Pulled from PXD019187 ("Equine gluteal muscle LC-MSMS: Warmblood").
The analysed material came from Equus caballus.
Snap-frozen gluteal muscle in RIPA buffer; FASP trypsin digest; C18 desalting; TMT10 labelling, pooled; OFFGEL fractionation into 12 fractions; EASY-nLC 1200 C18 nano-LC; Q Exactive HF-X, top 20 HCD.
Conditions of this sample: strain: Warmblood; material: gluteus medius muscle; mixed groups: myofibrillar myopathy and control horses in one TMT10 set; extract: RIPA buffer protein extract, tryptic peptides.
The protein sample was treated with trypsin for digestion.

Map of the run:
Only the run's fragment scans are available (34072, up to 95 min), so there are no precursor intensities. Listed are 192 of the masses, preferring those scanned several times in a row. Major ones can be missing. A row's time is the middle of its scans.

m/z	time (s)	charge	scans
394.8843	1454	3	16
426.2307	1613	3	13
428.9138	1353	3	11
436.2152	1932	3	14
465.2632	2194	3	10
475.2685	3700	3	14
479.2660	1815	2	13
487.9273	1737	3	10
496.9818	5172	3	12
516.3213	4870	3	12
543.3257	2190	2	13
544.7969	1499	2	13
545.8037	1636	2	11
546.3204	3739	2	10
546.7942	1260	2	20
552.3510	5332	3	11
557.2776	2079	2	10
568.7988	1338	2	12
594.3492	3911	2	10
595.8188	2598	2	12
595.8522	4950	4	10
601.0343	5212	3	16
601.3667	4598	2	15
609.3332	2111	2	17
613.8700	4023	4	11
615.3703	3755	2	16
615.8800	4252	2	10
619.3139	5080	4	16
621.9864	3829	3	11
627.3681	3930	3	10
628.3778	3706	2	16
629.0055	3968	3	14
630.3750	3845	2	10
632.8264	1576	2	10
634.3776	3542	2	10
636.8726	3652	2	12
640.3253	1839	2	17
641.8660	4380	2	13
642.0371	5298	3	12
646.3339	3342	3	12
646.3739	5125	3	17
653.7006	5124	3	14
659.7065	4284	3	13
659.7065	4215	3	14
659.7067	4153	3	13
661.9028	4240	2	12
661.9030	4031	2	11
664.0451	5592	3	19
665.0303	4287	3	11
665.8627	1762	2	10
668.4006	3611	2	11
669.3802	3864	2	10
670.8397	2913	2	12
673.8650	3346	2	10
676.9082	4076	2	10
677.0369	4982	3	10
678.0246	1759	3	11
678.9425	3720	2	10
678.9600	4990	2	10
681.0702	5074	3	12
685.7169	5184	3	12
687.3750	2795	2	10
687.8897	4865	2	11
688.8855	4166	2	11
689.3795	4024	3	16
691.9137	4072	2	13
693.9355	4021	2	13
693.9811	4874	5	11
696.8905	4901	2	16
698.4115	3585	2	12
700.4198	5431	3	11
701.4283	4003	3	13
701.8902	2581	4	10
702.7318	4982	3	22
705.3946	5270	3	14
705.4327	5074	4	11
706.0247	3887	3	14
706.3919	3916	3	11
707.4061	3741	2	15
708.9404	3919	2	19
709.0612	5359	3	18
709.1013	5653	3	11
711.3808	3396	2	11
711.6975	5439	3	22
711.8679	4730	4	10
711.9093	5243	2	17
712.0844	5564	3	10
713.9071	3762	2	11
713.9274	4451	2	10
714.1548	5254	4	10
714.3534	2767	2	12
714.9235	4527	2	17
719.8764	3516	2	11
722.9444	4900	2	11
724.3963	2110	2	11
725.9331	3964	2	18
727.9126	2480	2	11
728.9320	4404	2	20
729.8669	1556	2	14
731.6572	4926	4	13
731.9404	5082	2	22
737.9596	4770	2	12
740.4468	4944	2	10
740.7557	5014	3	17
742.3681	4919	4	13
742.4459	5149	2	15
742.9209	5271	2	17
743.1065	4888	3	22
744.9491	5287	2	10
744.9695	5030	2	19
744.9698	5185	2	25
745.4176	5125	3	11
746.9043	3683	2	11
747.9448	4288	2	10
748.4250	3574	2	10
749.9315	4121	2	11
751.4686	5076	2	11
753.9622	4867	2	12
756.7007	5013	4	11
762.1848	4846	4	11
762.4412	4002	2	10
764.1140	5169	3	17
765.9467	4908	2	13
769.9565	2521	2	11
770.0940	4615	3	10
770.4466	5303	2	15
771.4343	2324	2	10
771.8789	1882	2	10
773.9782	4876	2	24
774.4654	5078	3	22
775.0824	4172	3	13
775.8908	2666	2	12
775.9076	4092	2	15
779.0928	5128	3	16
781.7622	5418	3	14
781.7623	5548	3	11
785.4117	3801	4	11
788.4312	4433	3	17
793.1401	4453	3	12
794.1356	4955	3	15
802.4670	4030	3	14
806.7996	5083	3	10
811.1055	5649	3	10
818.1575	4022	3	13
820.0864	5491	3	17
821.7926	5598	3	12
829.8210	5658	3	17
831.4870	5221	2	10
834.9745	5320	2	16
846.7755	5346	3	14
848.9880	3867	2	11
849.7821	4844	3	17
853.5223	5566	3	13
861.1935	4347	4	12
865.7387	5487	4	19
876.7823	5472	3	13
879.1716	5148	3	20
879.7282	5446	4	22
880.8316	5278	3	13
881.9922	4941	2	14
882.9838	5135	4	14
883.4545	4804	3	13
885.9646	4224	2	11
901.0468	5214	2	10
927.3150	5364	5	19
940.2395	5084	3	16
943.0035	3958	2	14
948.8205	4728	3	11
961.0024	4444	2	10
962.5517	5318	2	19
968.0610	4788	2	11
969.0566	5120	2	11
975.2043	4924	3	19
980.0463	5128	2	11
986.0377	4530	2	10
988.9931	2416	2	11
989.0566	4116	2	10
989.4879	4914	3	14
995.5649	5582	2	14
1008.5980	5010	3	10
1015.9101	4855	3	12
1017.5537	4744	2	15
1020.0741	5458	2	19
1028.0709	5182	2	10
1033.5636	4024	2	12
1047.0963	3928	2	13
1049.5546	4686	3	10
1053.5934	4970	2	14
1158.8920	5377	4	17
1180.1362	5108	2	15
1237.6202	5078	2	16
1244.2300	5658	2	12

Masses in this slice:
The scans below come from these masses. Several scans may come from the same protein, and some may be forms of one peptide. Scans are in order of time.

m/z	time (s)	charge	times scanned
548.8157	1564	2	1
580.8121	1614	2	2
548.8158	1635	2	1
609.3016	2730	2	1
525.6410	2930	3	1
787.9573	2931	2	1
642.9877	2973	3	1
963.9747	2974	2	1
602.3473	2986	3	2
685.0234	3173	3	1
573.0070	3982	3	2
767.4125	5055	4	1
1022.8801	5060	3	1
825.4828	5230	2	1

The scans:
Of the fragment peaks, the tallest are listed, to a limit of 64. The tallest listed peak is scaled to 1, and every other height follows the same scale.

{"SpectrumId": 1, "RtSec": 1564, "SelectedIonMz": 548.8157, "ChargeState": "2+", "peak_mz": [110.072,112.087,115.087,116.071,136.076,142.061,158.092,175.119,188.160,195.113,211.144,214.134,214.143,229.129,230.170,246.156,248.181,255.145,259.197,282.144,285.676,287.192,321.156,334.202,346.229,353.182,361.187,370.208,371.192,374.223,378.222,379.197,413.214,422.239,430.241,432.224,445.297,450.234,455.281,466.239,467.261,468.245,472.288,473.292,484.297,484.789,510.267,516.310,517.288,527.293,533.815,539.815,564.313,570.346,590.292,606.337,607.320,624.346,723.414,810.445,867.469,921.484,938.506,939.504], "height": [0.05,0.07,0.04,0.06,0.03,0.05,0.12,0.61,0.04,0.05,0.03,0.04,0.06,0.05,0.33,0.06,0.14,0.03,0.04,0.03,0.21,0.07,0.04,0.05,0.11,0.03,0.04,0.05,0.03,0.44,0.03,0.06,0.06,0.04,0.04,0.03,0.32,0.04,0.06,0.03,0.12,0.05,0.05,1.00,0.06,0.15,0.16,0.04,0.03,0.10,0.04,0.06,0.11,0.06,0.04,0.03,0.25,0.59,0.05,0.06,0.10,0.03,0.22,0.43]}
Assignments: 175.119 y1; 246.156 y2; 430.241 y4; 527.293 y5; 624.346 y6; 723.414 y7; 810.445 y8; 287.192 b1; 374.223 b2; 473.292 b3; 570.346 b4; 158.092 y1-NH3; 229.129 y2-NH3; 413.214 y4-NH3; 510.267 y5-NH3; 255.145 y5-H2O++; 606.337 y6-H2O; 607.320 y6-NH3; 455.281 b3-H2O; 259.197 a1; 346.229 a2; 445.297 a3; 539.815 prec-H2O++; 195.113 internal PP; 282.144 internal PPS; 353.182 internal PPSA; 379.197 internal PPPS; 450.234 internal PPPSA; 112.087 R-NH3 immonium; 230.170 tag ion
Peptide matches:
  [TMT6plex]-GSVPPPSAR | 99%

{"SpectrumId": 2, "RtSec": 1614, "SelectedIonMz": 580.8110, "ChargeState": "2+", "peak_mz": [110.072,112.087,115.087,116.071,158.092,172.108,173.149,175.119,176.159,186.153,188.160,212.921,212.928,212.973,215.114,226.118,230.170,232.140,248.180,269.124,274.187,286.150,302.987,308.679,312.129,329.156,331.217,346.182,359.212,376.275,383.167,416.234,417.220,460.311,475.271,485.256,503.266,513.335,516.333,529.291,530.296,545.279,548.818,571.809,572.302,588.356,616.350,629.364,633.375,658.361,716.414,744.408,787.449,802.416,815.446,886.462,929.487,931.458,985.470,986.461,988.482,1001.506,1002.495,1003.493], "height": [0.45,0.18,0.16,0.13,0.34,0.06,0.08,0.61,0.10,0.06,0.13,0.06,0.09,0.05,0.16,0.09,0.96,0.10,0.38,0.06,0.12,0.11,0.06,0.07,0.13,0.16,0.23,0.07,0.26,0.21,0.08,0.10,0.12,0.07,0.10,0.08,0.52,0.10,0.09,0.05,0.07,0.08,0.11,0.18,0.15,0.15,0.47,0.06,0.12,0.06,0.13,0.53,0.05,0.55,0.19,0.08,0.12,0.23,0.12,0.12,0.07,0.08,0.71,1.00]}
Assignments: 175.119 y1; 232.140 y2; 346.182 y3; 417.220 y4; 545.279 y5; 658.361 y6; 802.416 y8; 359.212 b1; 416.234 b2; 503.266 b3; 616.350 b4; 744.408 b5; 815.446 b6; 929.487 b7; 158.092 y1-NH3; 215.114 y2-NH3; 329.156 y3-NH3; 485.256 b3-H2O; 331.217 a1; 475.271 a3; 588.356 a4; 716.414 a5; 787.449 a6; 571.809 prec-H2O++; 572.302 prec-NH3++; 112.087 R-NH3 immonium; 230.170 tag ion
Peptide matches:
  [TMT6plex]-EGSLQANGR | 99%

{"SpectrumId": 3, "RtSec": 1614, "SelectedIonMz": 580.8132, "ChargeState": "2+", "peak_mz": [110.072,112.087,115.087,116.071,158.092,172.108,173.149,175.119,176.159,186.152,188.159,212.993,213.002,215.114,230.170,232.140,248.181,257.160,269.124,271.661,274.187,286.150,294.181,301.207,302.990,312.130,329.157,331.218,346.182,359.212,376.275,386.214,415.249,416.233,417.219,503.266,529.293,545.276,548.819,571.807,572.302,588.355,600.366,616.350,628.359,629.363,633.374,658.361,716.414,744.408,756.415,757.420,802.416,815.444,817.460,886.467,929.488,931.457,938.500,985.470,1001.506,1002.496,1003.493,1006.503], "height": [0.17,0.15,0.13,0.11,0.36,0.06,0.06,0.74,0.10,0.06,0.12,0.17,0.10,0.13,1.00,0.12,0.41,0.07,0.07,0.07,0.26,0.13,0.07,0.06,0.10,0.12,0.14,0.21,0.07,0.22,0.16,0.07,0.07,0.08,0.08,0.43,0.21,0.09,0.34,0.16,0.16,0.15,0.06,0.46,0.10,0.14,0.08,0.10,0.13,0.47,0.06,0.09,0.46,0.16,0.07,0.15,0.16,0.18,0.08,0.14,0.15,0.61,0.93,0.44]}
The same precursor as scan 2 and at about the same time. Recurring here: scan 2's b7, y1, y2, y3, y4, y5, y6 and y8.
Assignments: 175.119 y1; 232.140 y2; 346.182 y3; 417.219 y4; 545.276 y5; 658.361 y6; 802.416 y8; 359.212 b1; 416.233 b2; 503.266 b3; 616.350 b4; 744.408 b5; 815.444 b6; 929.488 b7; 158.092 y1-NH3; 215.114 y2-NH3; 329.157 y3-NH3; 331.218 a1; 588.355 a4; 716.414 a5; 571.807 prec-H2O++; 572.302 prec-NH3++; 112.087 R-NH3 immonium; 230.170 tag ion
Peptide matches:
  [TMT6plex]-EGSLQANGR | 99%

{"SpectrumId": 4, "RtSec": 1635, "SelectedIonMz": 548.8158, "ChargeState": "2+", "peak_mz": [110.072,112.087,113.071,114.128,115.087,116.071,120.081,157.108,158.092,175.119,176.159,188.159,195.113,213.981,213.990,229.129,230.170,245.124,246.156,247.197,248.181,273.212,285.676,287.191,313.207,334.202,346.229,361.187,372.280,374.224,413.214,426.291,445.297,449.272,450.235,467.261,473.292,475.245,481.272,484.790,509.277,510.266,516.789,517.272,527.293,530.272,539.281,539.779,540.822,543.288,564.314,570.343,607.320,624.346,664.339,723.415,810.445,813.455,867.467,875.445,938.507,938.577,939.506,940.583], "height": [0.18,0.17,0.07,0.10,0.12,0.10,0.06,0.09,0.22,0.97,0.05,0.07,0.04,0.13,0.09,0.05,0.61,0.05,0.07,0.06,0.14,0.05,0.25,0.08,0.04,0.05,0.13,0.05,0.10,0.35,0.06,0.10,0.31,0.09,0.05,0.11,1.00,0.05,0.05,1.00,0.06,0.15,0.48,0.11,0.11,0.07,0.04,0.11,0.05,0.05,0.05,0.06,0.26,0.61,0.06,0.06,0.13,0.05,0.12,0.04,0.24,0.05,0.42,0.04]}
Same precursor as scan 1. Shared peaks include scan 1's b3, b4, y1, y2, y5, y6, y7 and y8.
Assignments: 175.119 y1; 246.156 y2; 527.293 y5; 624.346 y6; 723.415 y7; 810.445 y8; 287.191 b1; 374.224 b2; 473.292 b3; 570.343 b4; 157.108 y1-H2O; 158.092 y1-NH3; 229.129 y2-NH3; 413.214 y4-NH3; 510.266 y5-NH3; 607.320 y6-NH3; 346.229 a2; 445.297 a3; 195.113 internal PP; 450.235 internal PPPSA; 112.087 R-NH3 immonium; 230.170 tag ion
Peptide matches:
  [TMT6plex]-GSVPPPSAR | 99%

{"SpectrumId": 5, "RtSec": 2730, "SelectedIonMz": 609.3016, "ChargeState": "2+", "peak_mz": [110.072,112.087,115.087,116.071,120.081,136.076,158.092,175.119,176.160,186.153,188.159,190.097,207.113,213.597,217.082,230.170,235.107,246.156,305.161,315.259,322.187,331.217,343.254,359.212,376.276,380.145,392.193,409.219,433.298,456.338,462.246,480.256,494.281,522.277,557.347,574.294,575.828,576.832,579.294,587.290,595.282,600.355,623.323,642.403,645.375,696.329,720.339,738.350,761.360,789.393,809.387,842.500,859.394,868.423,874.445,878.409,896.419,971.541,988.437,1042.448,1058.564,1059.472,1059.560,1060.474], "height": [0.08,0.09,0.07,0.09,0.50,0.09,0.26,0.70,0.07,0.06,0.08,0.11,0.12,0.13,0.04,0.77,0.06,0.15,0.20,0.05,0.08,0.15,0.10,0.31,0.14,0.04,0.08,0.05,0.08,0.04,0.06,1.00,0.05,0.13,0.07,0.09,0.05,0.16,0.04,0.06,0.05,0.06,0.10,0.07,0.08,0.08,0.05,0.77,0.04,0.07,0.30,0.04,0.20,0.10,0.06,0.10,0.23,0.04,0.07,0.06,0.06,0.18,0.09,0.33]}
Assignments: 175.119 y1; 322.187 y2; 409.219 y3; 480.256 y4; 595.282 y5; 696.329 y6; 859.394 y7; 359.212 b1; 522.277 b2; 623.323 b3; 738.350 b4; 809.387 b5; 896.419 b6; 158.092 y1-NH3; 305.161 y2-NH3; 392.193 y3-NH3; 462.246 y4-H2O; 720.339 b4-H2O; 878.409 b6-H2O; 331.217 a1; 494.281 a2; 868.423 a6; 207.113 internal SF-CO; 217.082 internal TD; 235.107 internal SF; 380.145 internal YTD; 112.087 R-NH3 immonium; 120.081 F immonium; 136.076 Y immonium; 230.170 tag ion
Peptide matches:
  [TMT6plex]-EYTDASFR | 99%

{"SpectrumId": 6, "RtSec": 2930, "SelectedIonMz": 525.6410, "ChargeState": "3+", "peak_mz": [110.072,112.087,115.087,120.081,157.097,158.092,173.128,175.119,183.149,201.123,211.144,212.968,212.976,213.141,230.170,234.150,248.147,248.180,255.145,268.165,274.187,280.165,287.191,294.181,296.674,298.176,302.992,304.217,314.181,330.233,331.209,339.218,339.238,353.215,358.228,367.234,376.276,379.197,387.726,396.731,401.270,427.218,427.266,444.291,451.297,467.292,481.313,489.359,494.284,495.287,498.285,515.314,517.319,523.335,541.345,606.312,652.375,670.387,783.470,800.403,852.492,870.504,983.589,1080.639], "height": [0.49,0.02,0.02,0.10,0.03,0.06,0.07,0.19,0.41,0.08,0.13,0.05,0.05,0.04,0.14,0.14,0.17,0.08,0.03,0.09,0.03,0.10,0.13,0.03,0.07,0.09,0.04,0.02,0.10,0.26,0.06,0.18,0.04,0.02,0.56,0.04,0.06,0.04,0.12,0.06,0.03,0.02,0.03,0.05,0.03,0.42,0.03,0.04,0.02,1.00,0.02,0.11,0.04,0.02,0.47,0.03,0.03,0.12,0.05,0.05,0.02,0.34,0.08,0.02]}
Assignments: 175.119 y1; 274.187 y2; 331.209 y3; 444.291 y4; 541.345 y5; 670.387 y6; 783.470 y7; 870.504 y8; 983.589 y9; 1080.639 y10; 287.191 b1; 358.228 b2; 495.287 b3; 248.147 b3++; 296.674 b4++; 353.215 b5++; 396.731 b6++; 158.092 y1-NH3; 314.181 y3-NH3; 427.266 y4-NH3; 652.375 y6-H2O; 852.492 y8-H2O; 387.726 b6-H2O++; 330.233 a2; 467.292 a3; 157.097 internal GV; 173.128 internal LS-CO; 183.149 internal PL-CO; 201.123 internal LS; 211.144 internal PL; 268.165 internal PIG; 280.165 internal PLS-H2O; 298.176 internal PLS; 367.234 internal PIGV; 427.218 internal SIEP; 110.072 H immonium; 112.087 R-NH3 immonium; 230.170 tag ion
Peptide matches:
  [TMT6plex]-GAHPLSIEPIGVR | 99%

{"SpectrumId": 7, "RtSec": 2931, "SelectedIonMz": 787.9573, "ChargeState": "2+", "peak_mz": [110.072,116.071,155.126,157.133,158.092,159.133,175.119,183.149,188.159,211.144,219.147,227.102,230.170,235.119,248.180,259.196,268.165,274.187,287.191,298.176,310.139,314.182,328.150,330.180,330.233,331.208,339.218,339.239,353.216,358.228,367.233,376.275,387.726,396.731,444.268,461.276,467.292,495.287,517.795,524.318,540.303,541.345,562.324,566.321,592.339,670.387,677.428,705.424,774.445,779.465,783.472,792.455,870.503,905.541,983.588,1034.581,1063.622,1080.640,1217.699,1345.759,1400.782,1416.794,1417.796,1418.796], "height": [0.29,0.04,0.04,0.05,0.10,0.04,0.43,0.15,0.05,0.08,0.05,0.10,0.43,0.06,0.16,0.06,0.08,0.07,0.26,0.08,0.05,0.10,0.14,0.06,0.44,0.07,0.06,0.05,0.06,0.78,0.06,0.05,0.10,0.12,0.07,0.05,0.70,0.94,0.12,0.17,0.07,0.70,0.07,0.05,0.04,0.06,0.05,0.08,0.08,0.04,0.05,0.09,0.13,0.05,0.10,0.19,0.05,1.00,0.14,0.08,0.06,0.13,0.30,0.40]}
Same neutral mass as scan 6, at another charge and at about the same time. Recurring here: scan 6's y2, y3, y5, y6, y7, y8, y9 and y10.
Assignments: 175.119 y1; 274.187 y2; 331.208 y3; 541.345 y5; 670.387 y6; 783.472 y7; 870.503 y8; 983.588 y9; 1080.640 y10; 1217.699 y11; 287.191 b1; 358.228 b2; 495.287 b3; 592.339 b4; 705.424 b5; 792.455 b6; 396.731 b6++; 905.541 b7; 1034.581 b8; 517.795 b8++; 566.321 b9++; 158.092 y1-NH3; 314.182 y3-NH3; 524.318 y5-NH3; 1063.622 y10-NH3; 774.445 b6-H2O; 387.726 b6-H2O++; 444.268 b7-H2O++; 259.196 a1; 330.233 a2; 467.292 a3; 677.428 a5; 183.149 internal PL-CO; 211.144 internal PL; 227.102 internal EP; 235.119 internal HP; 268.165 internal PIG; 298.176 internal PLS; 367.233 internal PIGV; 540.303 internal PLSIE; 110.072 H immonium; 230.170 tag ion
Peptide matches:
  [TMT6plex]-GAHPLSIEPIGVR | 99%

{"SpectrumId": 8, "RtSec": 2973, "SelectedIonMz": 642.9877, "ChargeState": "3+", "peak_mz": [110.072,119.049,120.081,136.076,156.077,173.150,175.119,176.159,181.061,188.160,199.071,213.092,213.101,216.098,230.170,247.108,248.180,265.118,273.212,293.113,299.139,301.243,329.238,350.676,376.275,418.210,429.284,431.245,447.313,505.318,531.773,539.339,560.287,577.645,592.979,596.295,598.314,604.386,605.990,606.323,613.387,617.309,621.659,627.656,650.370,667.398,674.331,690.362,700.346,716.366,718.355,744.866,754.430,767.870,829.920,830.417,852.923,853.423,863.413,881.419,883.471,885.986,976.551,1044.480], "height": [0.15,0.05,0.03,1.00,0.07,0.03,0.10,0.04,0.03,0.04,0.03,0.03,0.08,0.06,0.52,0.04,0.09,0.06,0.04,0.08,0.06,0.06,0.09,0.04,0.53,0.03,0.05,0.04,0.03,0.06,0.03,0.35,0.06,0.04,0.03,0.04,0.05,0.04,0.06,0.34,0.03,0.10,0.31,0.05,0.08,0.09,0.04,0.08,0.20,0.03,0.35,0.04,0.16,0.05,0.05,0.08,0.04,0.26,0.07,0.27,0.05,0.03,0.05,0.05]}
Assignments: 376.275 y1; 539.339 y2; 667.398 y3; 754.430 y4; 883.471 y5; 431.245 b2; 560.287 b3; 617.309 b4; 718.355 b5; 881.419 b6; 1044.480 b7; 650.370 y3-NH3; 596.295 y7-H2O++; 700.346 b5-H2O; 863.413 b6-H2O; 690.362 a5; 853.423 a6; 216.098 internal SQ; 247.108 internal TY-H2O; 265.118 internal TY; 293.113 internal YE; 136.076 Y immonium; 230.170 tag ion
Peptide matches:
  [TMT6plex]-SNEGTYYESQYK[TMT6plex] | 99%

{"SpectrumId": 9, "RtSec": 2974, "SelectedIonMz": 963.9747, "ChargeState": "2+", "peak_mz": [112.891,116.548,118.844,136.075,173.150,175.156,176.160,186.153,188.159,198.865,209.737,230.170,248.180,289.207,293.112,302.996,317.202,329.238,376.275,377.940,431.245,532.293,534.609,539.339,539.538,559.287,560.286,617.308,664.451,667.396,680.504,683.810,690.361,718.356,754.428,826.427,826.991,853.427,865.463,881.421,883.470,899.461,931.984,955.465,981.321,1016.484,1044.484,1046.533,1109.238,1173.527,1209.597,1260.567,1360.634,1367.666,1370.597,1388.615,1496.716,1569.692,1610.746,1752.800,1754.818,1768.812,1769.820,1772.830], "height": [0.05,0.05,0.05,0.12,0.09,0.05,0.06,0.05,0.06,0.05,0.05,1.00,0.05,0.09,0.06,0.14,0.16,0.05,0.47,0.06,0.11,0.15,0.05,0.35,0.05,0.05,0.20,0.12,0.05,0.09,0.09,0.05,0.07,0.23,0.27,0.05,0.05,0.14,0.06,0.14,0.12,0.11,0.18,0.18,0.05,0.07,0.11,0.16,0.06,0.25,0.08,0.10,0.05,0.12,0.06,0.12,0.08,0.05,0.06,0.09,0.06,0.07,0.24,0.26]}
Same neutral mass as scan 8, at another charge and at about the same time. Shared peaks include that scan's b5, b6, b7, y1, y2, y3, y4 and y5.
Assignments: 376.275 y1; 539.339 y2; 667.396 y3; 754.428 y4; 883.470 y5; 1046.533 y6; 1209.597 y7; 1367.666 y9; 1496.716 y10; 1610.746 y11; 317.202 b1; 431.245 b2; 560.286 b3; 617.308 b4; 718.356 b5; 881.421 b6; 1044.484 b7; 1173.527 b8; 1260.567 b9; 1388.615 b10; 865.463 y5-H2O; 1370.597 b10-H2O; 289.207 a1; 532.293 a3; 690.361 a5; 853.427 a6; 1016.484 a7; 955.465 prec-NH3++; 293.112 internal YE; 136.075 Y immonium; 230.170 tag ion
Peptide matches:
  [TMT6plex]-SNEGTYYESQYK[TMT6plex] | 99%

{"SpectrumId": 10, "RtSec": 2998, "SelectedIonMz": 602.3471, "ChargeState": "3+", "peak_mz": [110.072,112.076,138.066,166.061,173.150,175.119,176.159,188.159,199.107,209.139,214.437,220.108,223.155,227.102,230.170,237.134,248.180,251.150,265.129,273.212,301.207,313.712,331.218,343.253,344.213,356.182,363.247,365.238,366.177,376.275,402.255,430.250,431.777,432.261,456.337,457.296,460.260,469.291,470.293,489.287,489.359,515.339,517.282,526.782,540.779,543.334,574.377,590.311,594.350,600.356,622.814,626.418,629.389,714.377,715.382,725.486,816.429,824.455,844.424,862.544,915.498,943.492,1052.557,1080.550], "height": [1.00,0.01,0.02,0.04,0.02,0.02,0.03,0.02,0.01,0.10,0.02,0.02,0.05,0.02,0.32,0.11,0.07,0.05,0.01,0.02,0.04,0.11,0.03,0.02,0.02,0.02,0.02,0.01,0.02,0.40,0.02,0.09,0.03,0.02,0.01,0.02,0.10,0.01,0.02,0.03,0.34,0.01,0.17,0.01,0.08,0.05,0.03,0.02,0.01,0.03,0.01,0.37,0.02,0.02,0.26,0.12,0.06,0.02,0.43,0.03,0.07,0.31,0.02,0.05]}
Assignments: 376.275 y1; 489.359 y2; 626.418 y3; 313.712 y3++; 725.486 y4; 363.247 y4++; 862.544 y5; 431.777 y5++; 301.207 b1; 430.250 b2; 543.334 b3; 600.356 b4; 715.382 b5; 844.424 b6; 943.492 b7; 1080.550 b8; 540.779 b8++; 590.311 b9++; 273.212 a1; 402.255 a2; 515.339 a3; 816.429 a6; 915.498 a7; 1052.557 a8; 209.139 internal VH-CO; 223.155 internal HL-CO; 237.134 internal VH; 251.150 internal HL; 366.177 internal EVH; 110.072 H immonium; 230.170 tag ion
Peptide matches:
  [TMT6plex]-AEIGDEVHVHLK[TMT6plex] | 99%

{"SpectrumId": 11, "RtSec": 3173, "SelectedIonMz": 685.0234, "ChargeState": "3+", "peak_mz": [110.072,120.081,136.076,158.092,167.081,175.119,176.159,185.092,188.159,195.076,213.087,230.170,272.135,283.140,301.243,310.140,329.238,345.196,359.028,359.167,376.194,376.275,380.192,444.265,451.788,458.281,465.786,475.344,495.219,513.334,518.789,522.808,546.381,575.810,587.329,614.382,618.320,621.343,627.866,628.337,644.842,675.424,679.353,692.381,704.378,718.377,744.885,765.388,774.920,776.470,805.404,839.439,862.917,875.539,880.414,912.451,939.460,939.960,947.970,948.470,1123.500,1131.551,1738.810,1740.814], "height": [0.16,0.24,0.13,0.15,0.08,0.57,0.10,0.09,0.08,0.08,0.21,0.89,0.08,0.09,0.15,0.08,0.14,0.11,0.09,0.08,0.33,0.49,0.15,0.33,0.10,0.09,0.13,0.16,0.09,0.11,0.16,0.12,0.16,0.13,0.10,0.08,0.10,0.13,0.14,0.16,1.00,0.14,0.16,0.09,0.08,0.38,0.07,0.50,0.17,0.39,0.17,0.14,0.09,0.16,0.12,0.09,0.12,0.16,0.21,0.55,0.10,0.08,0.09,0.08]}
Assignments: 175.119 y1; 376.194 y3; 618.320 y5; 765.388 y6; 880.414 y7; 1123.500 y9; 805.404 y11++; 862.917 y12++; 329.238 b1; 444.265 b2; 465.786 b4++; 522.808 b5++; 587.329 b6++; 644.842 b7++; 718.377 b8++; 774.920 b9++; 839.439 b10++; 158.092 y1-NH3; 272.135 y2-NH3; 359.167 y3-NH3; 301.243 a1; 679.353 prec-NH3+++; 120.081 F immonium; 230.170 tag ion
Peptide matches:
  [TMT6plex]-VDK[TMT6plex]ENEDFLESNR | 99%

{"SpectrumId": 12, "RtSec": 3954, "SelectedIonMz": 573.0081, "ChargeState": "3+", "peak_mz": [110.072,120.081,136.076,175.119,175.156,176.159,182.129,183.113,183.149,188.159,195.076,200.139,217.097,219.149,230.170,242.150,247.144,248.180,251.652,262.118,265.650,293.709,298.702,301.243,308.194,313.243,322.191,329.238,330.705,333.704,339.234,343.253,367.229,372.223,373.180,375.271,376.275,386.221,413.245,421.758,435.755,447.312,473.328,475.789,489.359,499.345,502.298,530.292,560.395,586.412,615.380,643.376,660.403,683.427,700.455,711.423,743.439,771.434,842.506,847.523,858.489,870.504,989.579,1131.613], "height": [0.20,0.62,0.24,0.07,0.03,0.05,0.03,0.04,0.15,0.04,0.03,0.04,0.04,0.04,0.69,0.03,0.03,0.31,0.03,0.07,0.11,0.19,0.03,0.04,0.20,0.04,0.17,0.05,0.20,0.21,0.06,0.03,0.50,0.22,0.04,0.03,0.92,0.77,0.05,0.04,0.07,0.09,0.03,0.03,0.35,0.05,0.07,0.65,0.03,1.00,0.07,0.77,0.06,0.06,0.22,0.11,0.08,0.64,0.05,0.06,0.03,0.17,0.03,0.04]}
Assignments: 376.275 y1; 489.359 y2; 586.412 y3; 293.709 y3++; 700.455 y4; 847.523 y5; 367.229 b1; 530.292 b2; 265.650 b2++; 643.376 b3; 322.191 b3++; 771.434 b4; 386.221 b4++; 870.504 b5; 435.755 b5++; 1131.613 b7; 683.427 y4-NH3; 339.234 a1; 502.298 a2; 615.380 a3; 743.439 a4; 842.506 a5; 219.149 internal VF-CO; 242.150 internal LQ; 247.144 internal VF; 262.118 internal FN; 110.072 H immonium; 120.081 F immonium; 136.076 Y immonium; 230.170 tag ion
Peptide matches:
  [TMT6plex]-HYLQVFNPIK[TMT6plex] | 99%

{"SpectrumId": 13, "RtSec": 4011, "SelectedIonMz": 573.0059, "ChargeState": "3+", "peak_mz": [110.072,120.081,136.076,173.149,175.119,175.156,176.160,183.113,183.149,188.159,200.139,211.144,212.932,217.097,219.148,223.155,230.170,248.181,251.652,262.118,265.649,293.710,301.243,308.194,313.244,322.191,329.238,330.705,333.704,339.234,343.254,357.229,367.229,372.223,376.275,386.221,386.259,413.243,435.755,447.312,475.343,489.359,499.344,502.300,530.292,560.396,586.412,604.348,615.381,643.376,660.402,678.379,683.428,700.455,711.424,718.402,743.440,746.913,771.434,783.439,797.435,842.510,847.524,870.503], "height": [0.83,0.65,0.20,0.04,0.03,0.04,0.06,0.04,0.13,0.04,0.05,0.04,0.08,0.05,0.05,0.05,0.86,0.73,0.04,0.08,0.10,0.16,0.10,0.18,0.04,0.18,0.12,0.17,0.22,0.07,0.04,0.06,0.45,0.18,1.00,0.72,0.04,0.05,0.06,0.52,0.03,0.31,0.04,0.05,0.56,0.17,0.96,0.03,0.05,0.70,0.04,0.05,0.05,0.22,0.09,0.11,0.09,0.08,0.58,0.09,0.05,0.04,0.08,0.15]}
The same precursor as scan 12. Shared peaks include that scan's b5, b5++, y1, y2, y3, y3++, y4 and y5.
Assignments: 376.275 y1; 489.359 y2; 586.412 y3; 293.710 y3++; 700.455 y4; 847.524 y5; 367.229 b1; 530.292 b2; 265.649 b2++; 643.376 b3; 322.191 b3++; 771.434 b4; 386.221 b4++; 870.503 b5; 435.755 b5++; 683.428 y4-NH3; 339.234 a1; 502.300 a2; 615.381 a3; 743.440 a4; 842.510 a5; 183.149 internal PI-CO; 211.144 internal PI; 262.118 internal FN; 110.072 H immonium; 120.081 F immonium; 136.076 Y immonium; 230.170 tag ion
Peptide matches:
  [TMT6plex]-HYLQVFNPIK[TMT6plex] | 99%

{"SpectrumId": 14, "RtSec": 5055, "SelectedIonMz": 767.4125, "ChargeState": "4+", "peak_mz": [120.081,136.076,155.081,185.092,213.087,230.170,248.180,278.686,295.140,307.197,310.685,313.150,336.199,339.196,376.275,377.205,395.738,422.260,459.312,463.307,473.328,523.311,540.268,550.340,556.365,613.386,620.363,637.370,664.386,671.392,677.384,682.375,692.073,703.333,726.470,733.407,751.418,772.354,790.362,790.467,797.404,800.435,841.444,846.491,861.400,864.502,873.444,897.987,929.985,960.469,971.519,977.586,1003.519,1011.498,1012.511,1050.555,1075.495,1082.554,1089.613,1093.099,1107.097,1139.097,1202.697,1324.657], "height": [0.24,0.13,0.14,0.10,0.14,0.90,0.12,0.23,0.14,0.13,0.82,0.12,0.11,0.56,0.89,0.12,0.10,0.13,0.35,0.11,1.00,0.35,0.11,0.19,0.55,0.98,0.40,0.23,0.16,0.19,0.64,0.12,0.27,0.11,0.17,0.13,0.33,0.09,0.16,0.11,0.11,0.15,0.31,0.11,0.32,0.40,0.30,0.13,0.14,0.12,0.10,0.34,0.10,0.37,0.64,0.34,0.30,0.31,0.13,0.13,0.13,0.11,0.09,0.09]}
Assignments: 376.275 y1; 523.311 y2; 620.363 y3; 310.685 y3++; 677.384 y4; 339.196 y4++; 790.467 y5; 395.738 y5++; 377.205 b1; 540.268 b2; 703.333 b3; 790.362 b4; 861.400 b5; 960.469 b6; 1075.495 b7; 873.444 b11++; 929.985 b12++; 1003.519 b13++; 1082.554 b15++; 1139.097 b16++; 459.312 y2-CH4SO; 556.365 y3-CH4SO; 278.686 y3-CH4SO++; 613.386 y4-CH4SO; 307.197 y4-CH4SO++; 726.470 y5-CH4SO; 772.354 b4-H2O; 797.404 b5-CH4SO; 1011.498 b7-CH4SO; 751.418 prec-CH4SO++++; 671.392 internal DPTK[TMT6plex]; 120.081 F immonium; 136.076 Y immonium; 230.170 tag ion
Peptide matches:
  [TMT6plex]-M[Oxidation]YYSAVDPTK[TMT6plex]DIFTGLIGPM[Oxidation]K[TMT6plex] | 99%

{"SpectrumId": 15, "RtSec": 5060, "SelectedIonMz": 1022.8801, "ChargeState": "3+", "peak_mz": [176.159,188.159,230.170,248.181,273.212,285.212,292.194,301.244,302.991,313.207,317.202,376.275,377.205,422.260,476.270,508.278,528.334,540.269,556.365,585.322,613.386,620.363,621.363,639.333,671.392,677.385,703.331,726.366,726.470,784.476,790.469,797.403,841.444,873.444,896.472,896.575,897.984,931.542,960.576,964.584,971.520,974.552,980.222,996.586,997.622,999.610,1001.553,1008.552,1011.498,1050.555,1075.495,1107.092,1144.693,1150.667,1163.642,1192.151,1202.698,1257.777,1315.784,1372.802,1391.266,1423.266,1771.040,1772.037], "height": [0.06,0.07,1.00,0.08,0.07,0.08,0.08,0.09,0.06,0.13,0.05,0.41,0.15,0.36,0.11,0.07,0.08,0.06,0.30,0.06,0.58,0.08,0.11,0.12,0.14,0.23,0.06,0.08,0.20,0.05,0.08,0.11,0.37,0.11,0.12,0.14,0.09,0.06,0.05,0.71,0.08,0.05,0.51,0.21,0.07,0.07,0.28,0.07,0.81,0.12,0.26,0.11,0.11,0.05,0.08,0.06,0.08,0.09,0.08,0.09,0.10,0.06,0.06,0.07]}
Same neutral mass as scan 14, at another charge and at about the same time. The peaks in common include that scan's b2, b3, b7, b11++, y1, y3, y4 and y5.
Assignments: 376.275 y1; 620.363 y3; 677.385 y4; 790.469 y5; 960.576 y7; 996.586 y14++; 377.205 b1; 540.269 b2; 703.331 b3; 1075.495 b7; 873.444 b11++; 556.365 y3-CH4SO; 613.386 y4-CH4SO; 726.470 y5-CH4SO; 896.575 y7-CH4SO; 997.622 y8-CH4SO; 1144.693 y9-CH4SO; 1257.777 y10-CH4SO; 1372.802 y11-CH4SO; 964.584 y14-CH4SO++; 476.270 b2-CH4SO; 639.333 b3-CH4SO; 726.366 b4-CH4SO; 797.403 b5-CH4SO; 896.472 b6-CH4SO; 1011.498 b7-CH4SO; 1001.553 prec-CH4SO+++; 230.170 tag ion
Peptide matches:
  [TMT6plex]-M[Oxidation]YYSAVDPTK[TMT6plex]DIFTGLIGPM[Oxidation]K[TMT6plex] | 99%

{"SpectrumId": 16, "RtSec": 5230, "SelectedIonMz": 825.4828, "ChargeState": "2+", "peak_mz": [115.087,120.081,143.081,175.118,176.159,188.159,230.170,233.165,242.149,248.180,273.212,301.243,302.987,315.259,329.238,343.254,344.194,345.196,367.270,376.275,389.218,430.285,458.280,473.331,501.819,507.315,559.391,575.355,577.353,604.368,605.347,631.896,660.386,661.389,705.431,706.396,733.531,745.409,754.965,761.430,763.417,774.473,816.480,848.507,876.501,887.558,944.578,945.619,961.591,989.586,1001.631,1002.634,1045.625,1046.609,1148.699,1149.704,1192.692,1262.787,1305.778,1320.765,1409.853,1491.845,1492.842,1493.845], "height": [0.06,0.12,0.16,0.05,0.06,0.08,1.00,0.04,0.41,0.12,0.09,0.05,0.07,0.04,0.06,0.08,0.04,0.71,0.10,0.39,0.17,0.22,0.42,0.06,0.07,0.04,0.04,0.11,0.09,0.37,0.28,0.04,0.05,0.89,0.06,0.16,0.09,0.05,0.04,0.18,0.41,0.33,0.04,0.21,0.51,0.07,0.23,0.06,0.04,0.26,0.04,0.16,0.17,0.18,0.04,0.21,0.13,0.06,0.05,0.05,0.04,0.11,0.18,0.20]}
Assignments: 376.275 y1; 507.315 y2; 604.368 y3; 661.389 y4; 774.473 y5; 887.558 y6; 944.578 y7; 1045.625 y8; 1192.692 y9; 1305.778 y10; 345.196 b1; 458.280 b2; 605.347 b3; 706.396 b4; 763.417 b5; 876.501 b6; 989.586 b7; 1046.609 b8; 745.409 b5-H2O; 430.285 a2; 577.353 a3; 848.507 a6; 961.591 a7; 816.480 prec-H2O++; 120.081 F immonium; 230.170 tag ion
Peptide matches:
  [TMT6plex]-DIFTGLIGPMK[TMT6plex] | 99%

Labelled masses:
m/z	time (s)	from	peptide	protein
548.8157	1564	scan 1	[TMT6plex]-GSVPPPSAR	Ceruloplasmin (F6PQ46)
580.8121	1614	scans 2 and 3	[TMT6plex]-EGSLQANGR	Ceruloplasmin (F6PQ46)
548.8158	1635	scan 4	[TMT6plex]-GSVPPPSAR	Ceruloplasmin (F6PQ46)
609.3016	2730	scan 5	[TMT6plex]-EYTDASFR	Ceruloplasmin (F6PQ46)
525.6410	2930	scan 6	[TMT6plex]-GAHPLSIEPIGVR	Ceruloplasmin (F6PQ46)
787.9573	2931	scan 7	[TMT6plex]-GAHPLSIEPIGVR	Ceruloplasmin (F6PQ46)
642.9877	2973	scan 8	[TMT6plex]-SNEGTYYESQYK[TMT6plex]	Ceruloplasmin (F6PQ46)
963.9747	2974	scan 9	[TMT6plex]-SNEGTYYESQYK[TMT6plex]	Ceruloplasmin (F6PQ46)
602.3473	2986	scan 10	[TMT6plex]-AEIGDEVHVHLK[TMT6plex]	Ceruloplasmin (F6PQ46)
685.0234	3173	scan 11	[TMT6plex]-VDK[TMT6plex]ENEDFLESNR	Ceruloplasmin (F6PQ46)
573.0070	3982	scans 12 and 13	[TMT6plex]-HYLQVFNPIK[TMT6plex]	Ceruloplasmin (F6PQ46)
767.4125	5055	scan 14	[TMT6plex]-M[Oxidation]YYSAVDPTK[TMT6plex]DIFTGLIGPM[Oxidation]K[TMT6plex]	Ceruloplasmin (F6PQ46)
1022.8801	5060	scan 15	[TMT6plex]-M[Oxidation]YYSAVDPTK[TMT6plex]DIFTGLIGPM[Oxidation]K[TMT6plex]	Ceruloplasmin (F6PQ46)
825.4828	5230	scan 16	[TMT6plex]-DIFTGLIGPMK[TMT6plex]	Ceruloplasmin (F6PQ46)

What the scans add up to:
- Scans 1, 2, 3, 4, 5, 6, 7, 8, 9, 10, 11, 12, 13, 14, 15 and 16: 10 peptides of Ceruloplasmin (CP, F6PQ46). These scans cover residues 98-109, 245-257, 426-433, 468-480, 484-495, 499-507, 537-557, 561-569 and 901-910 of its 1066 residues.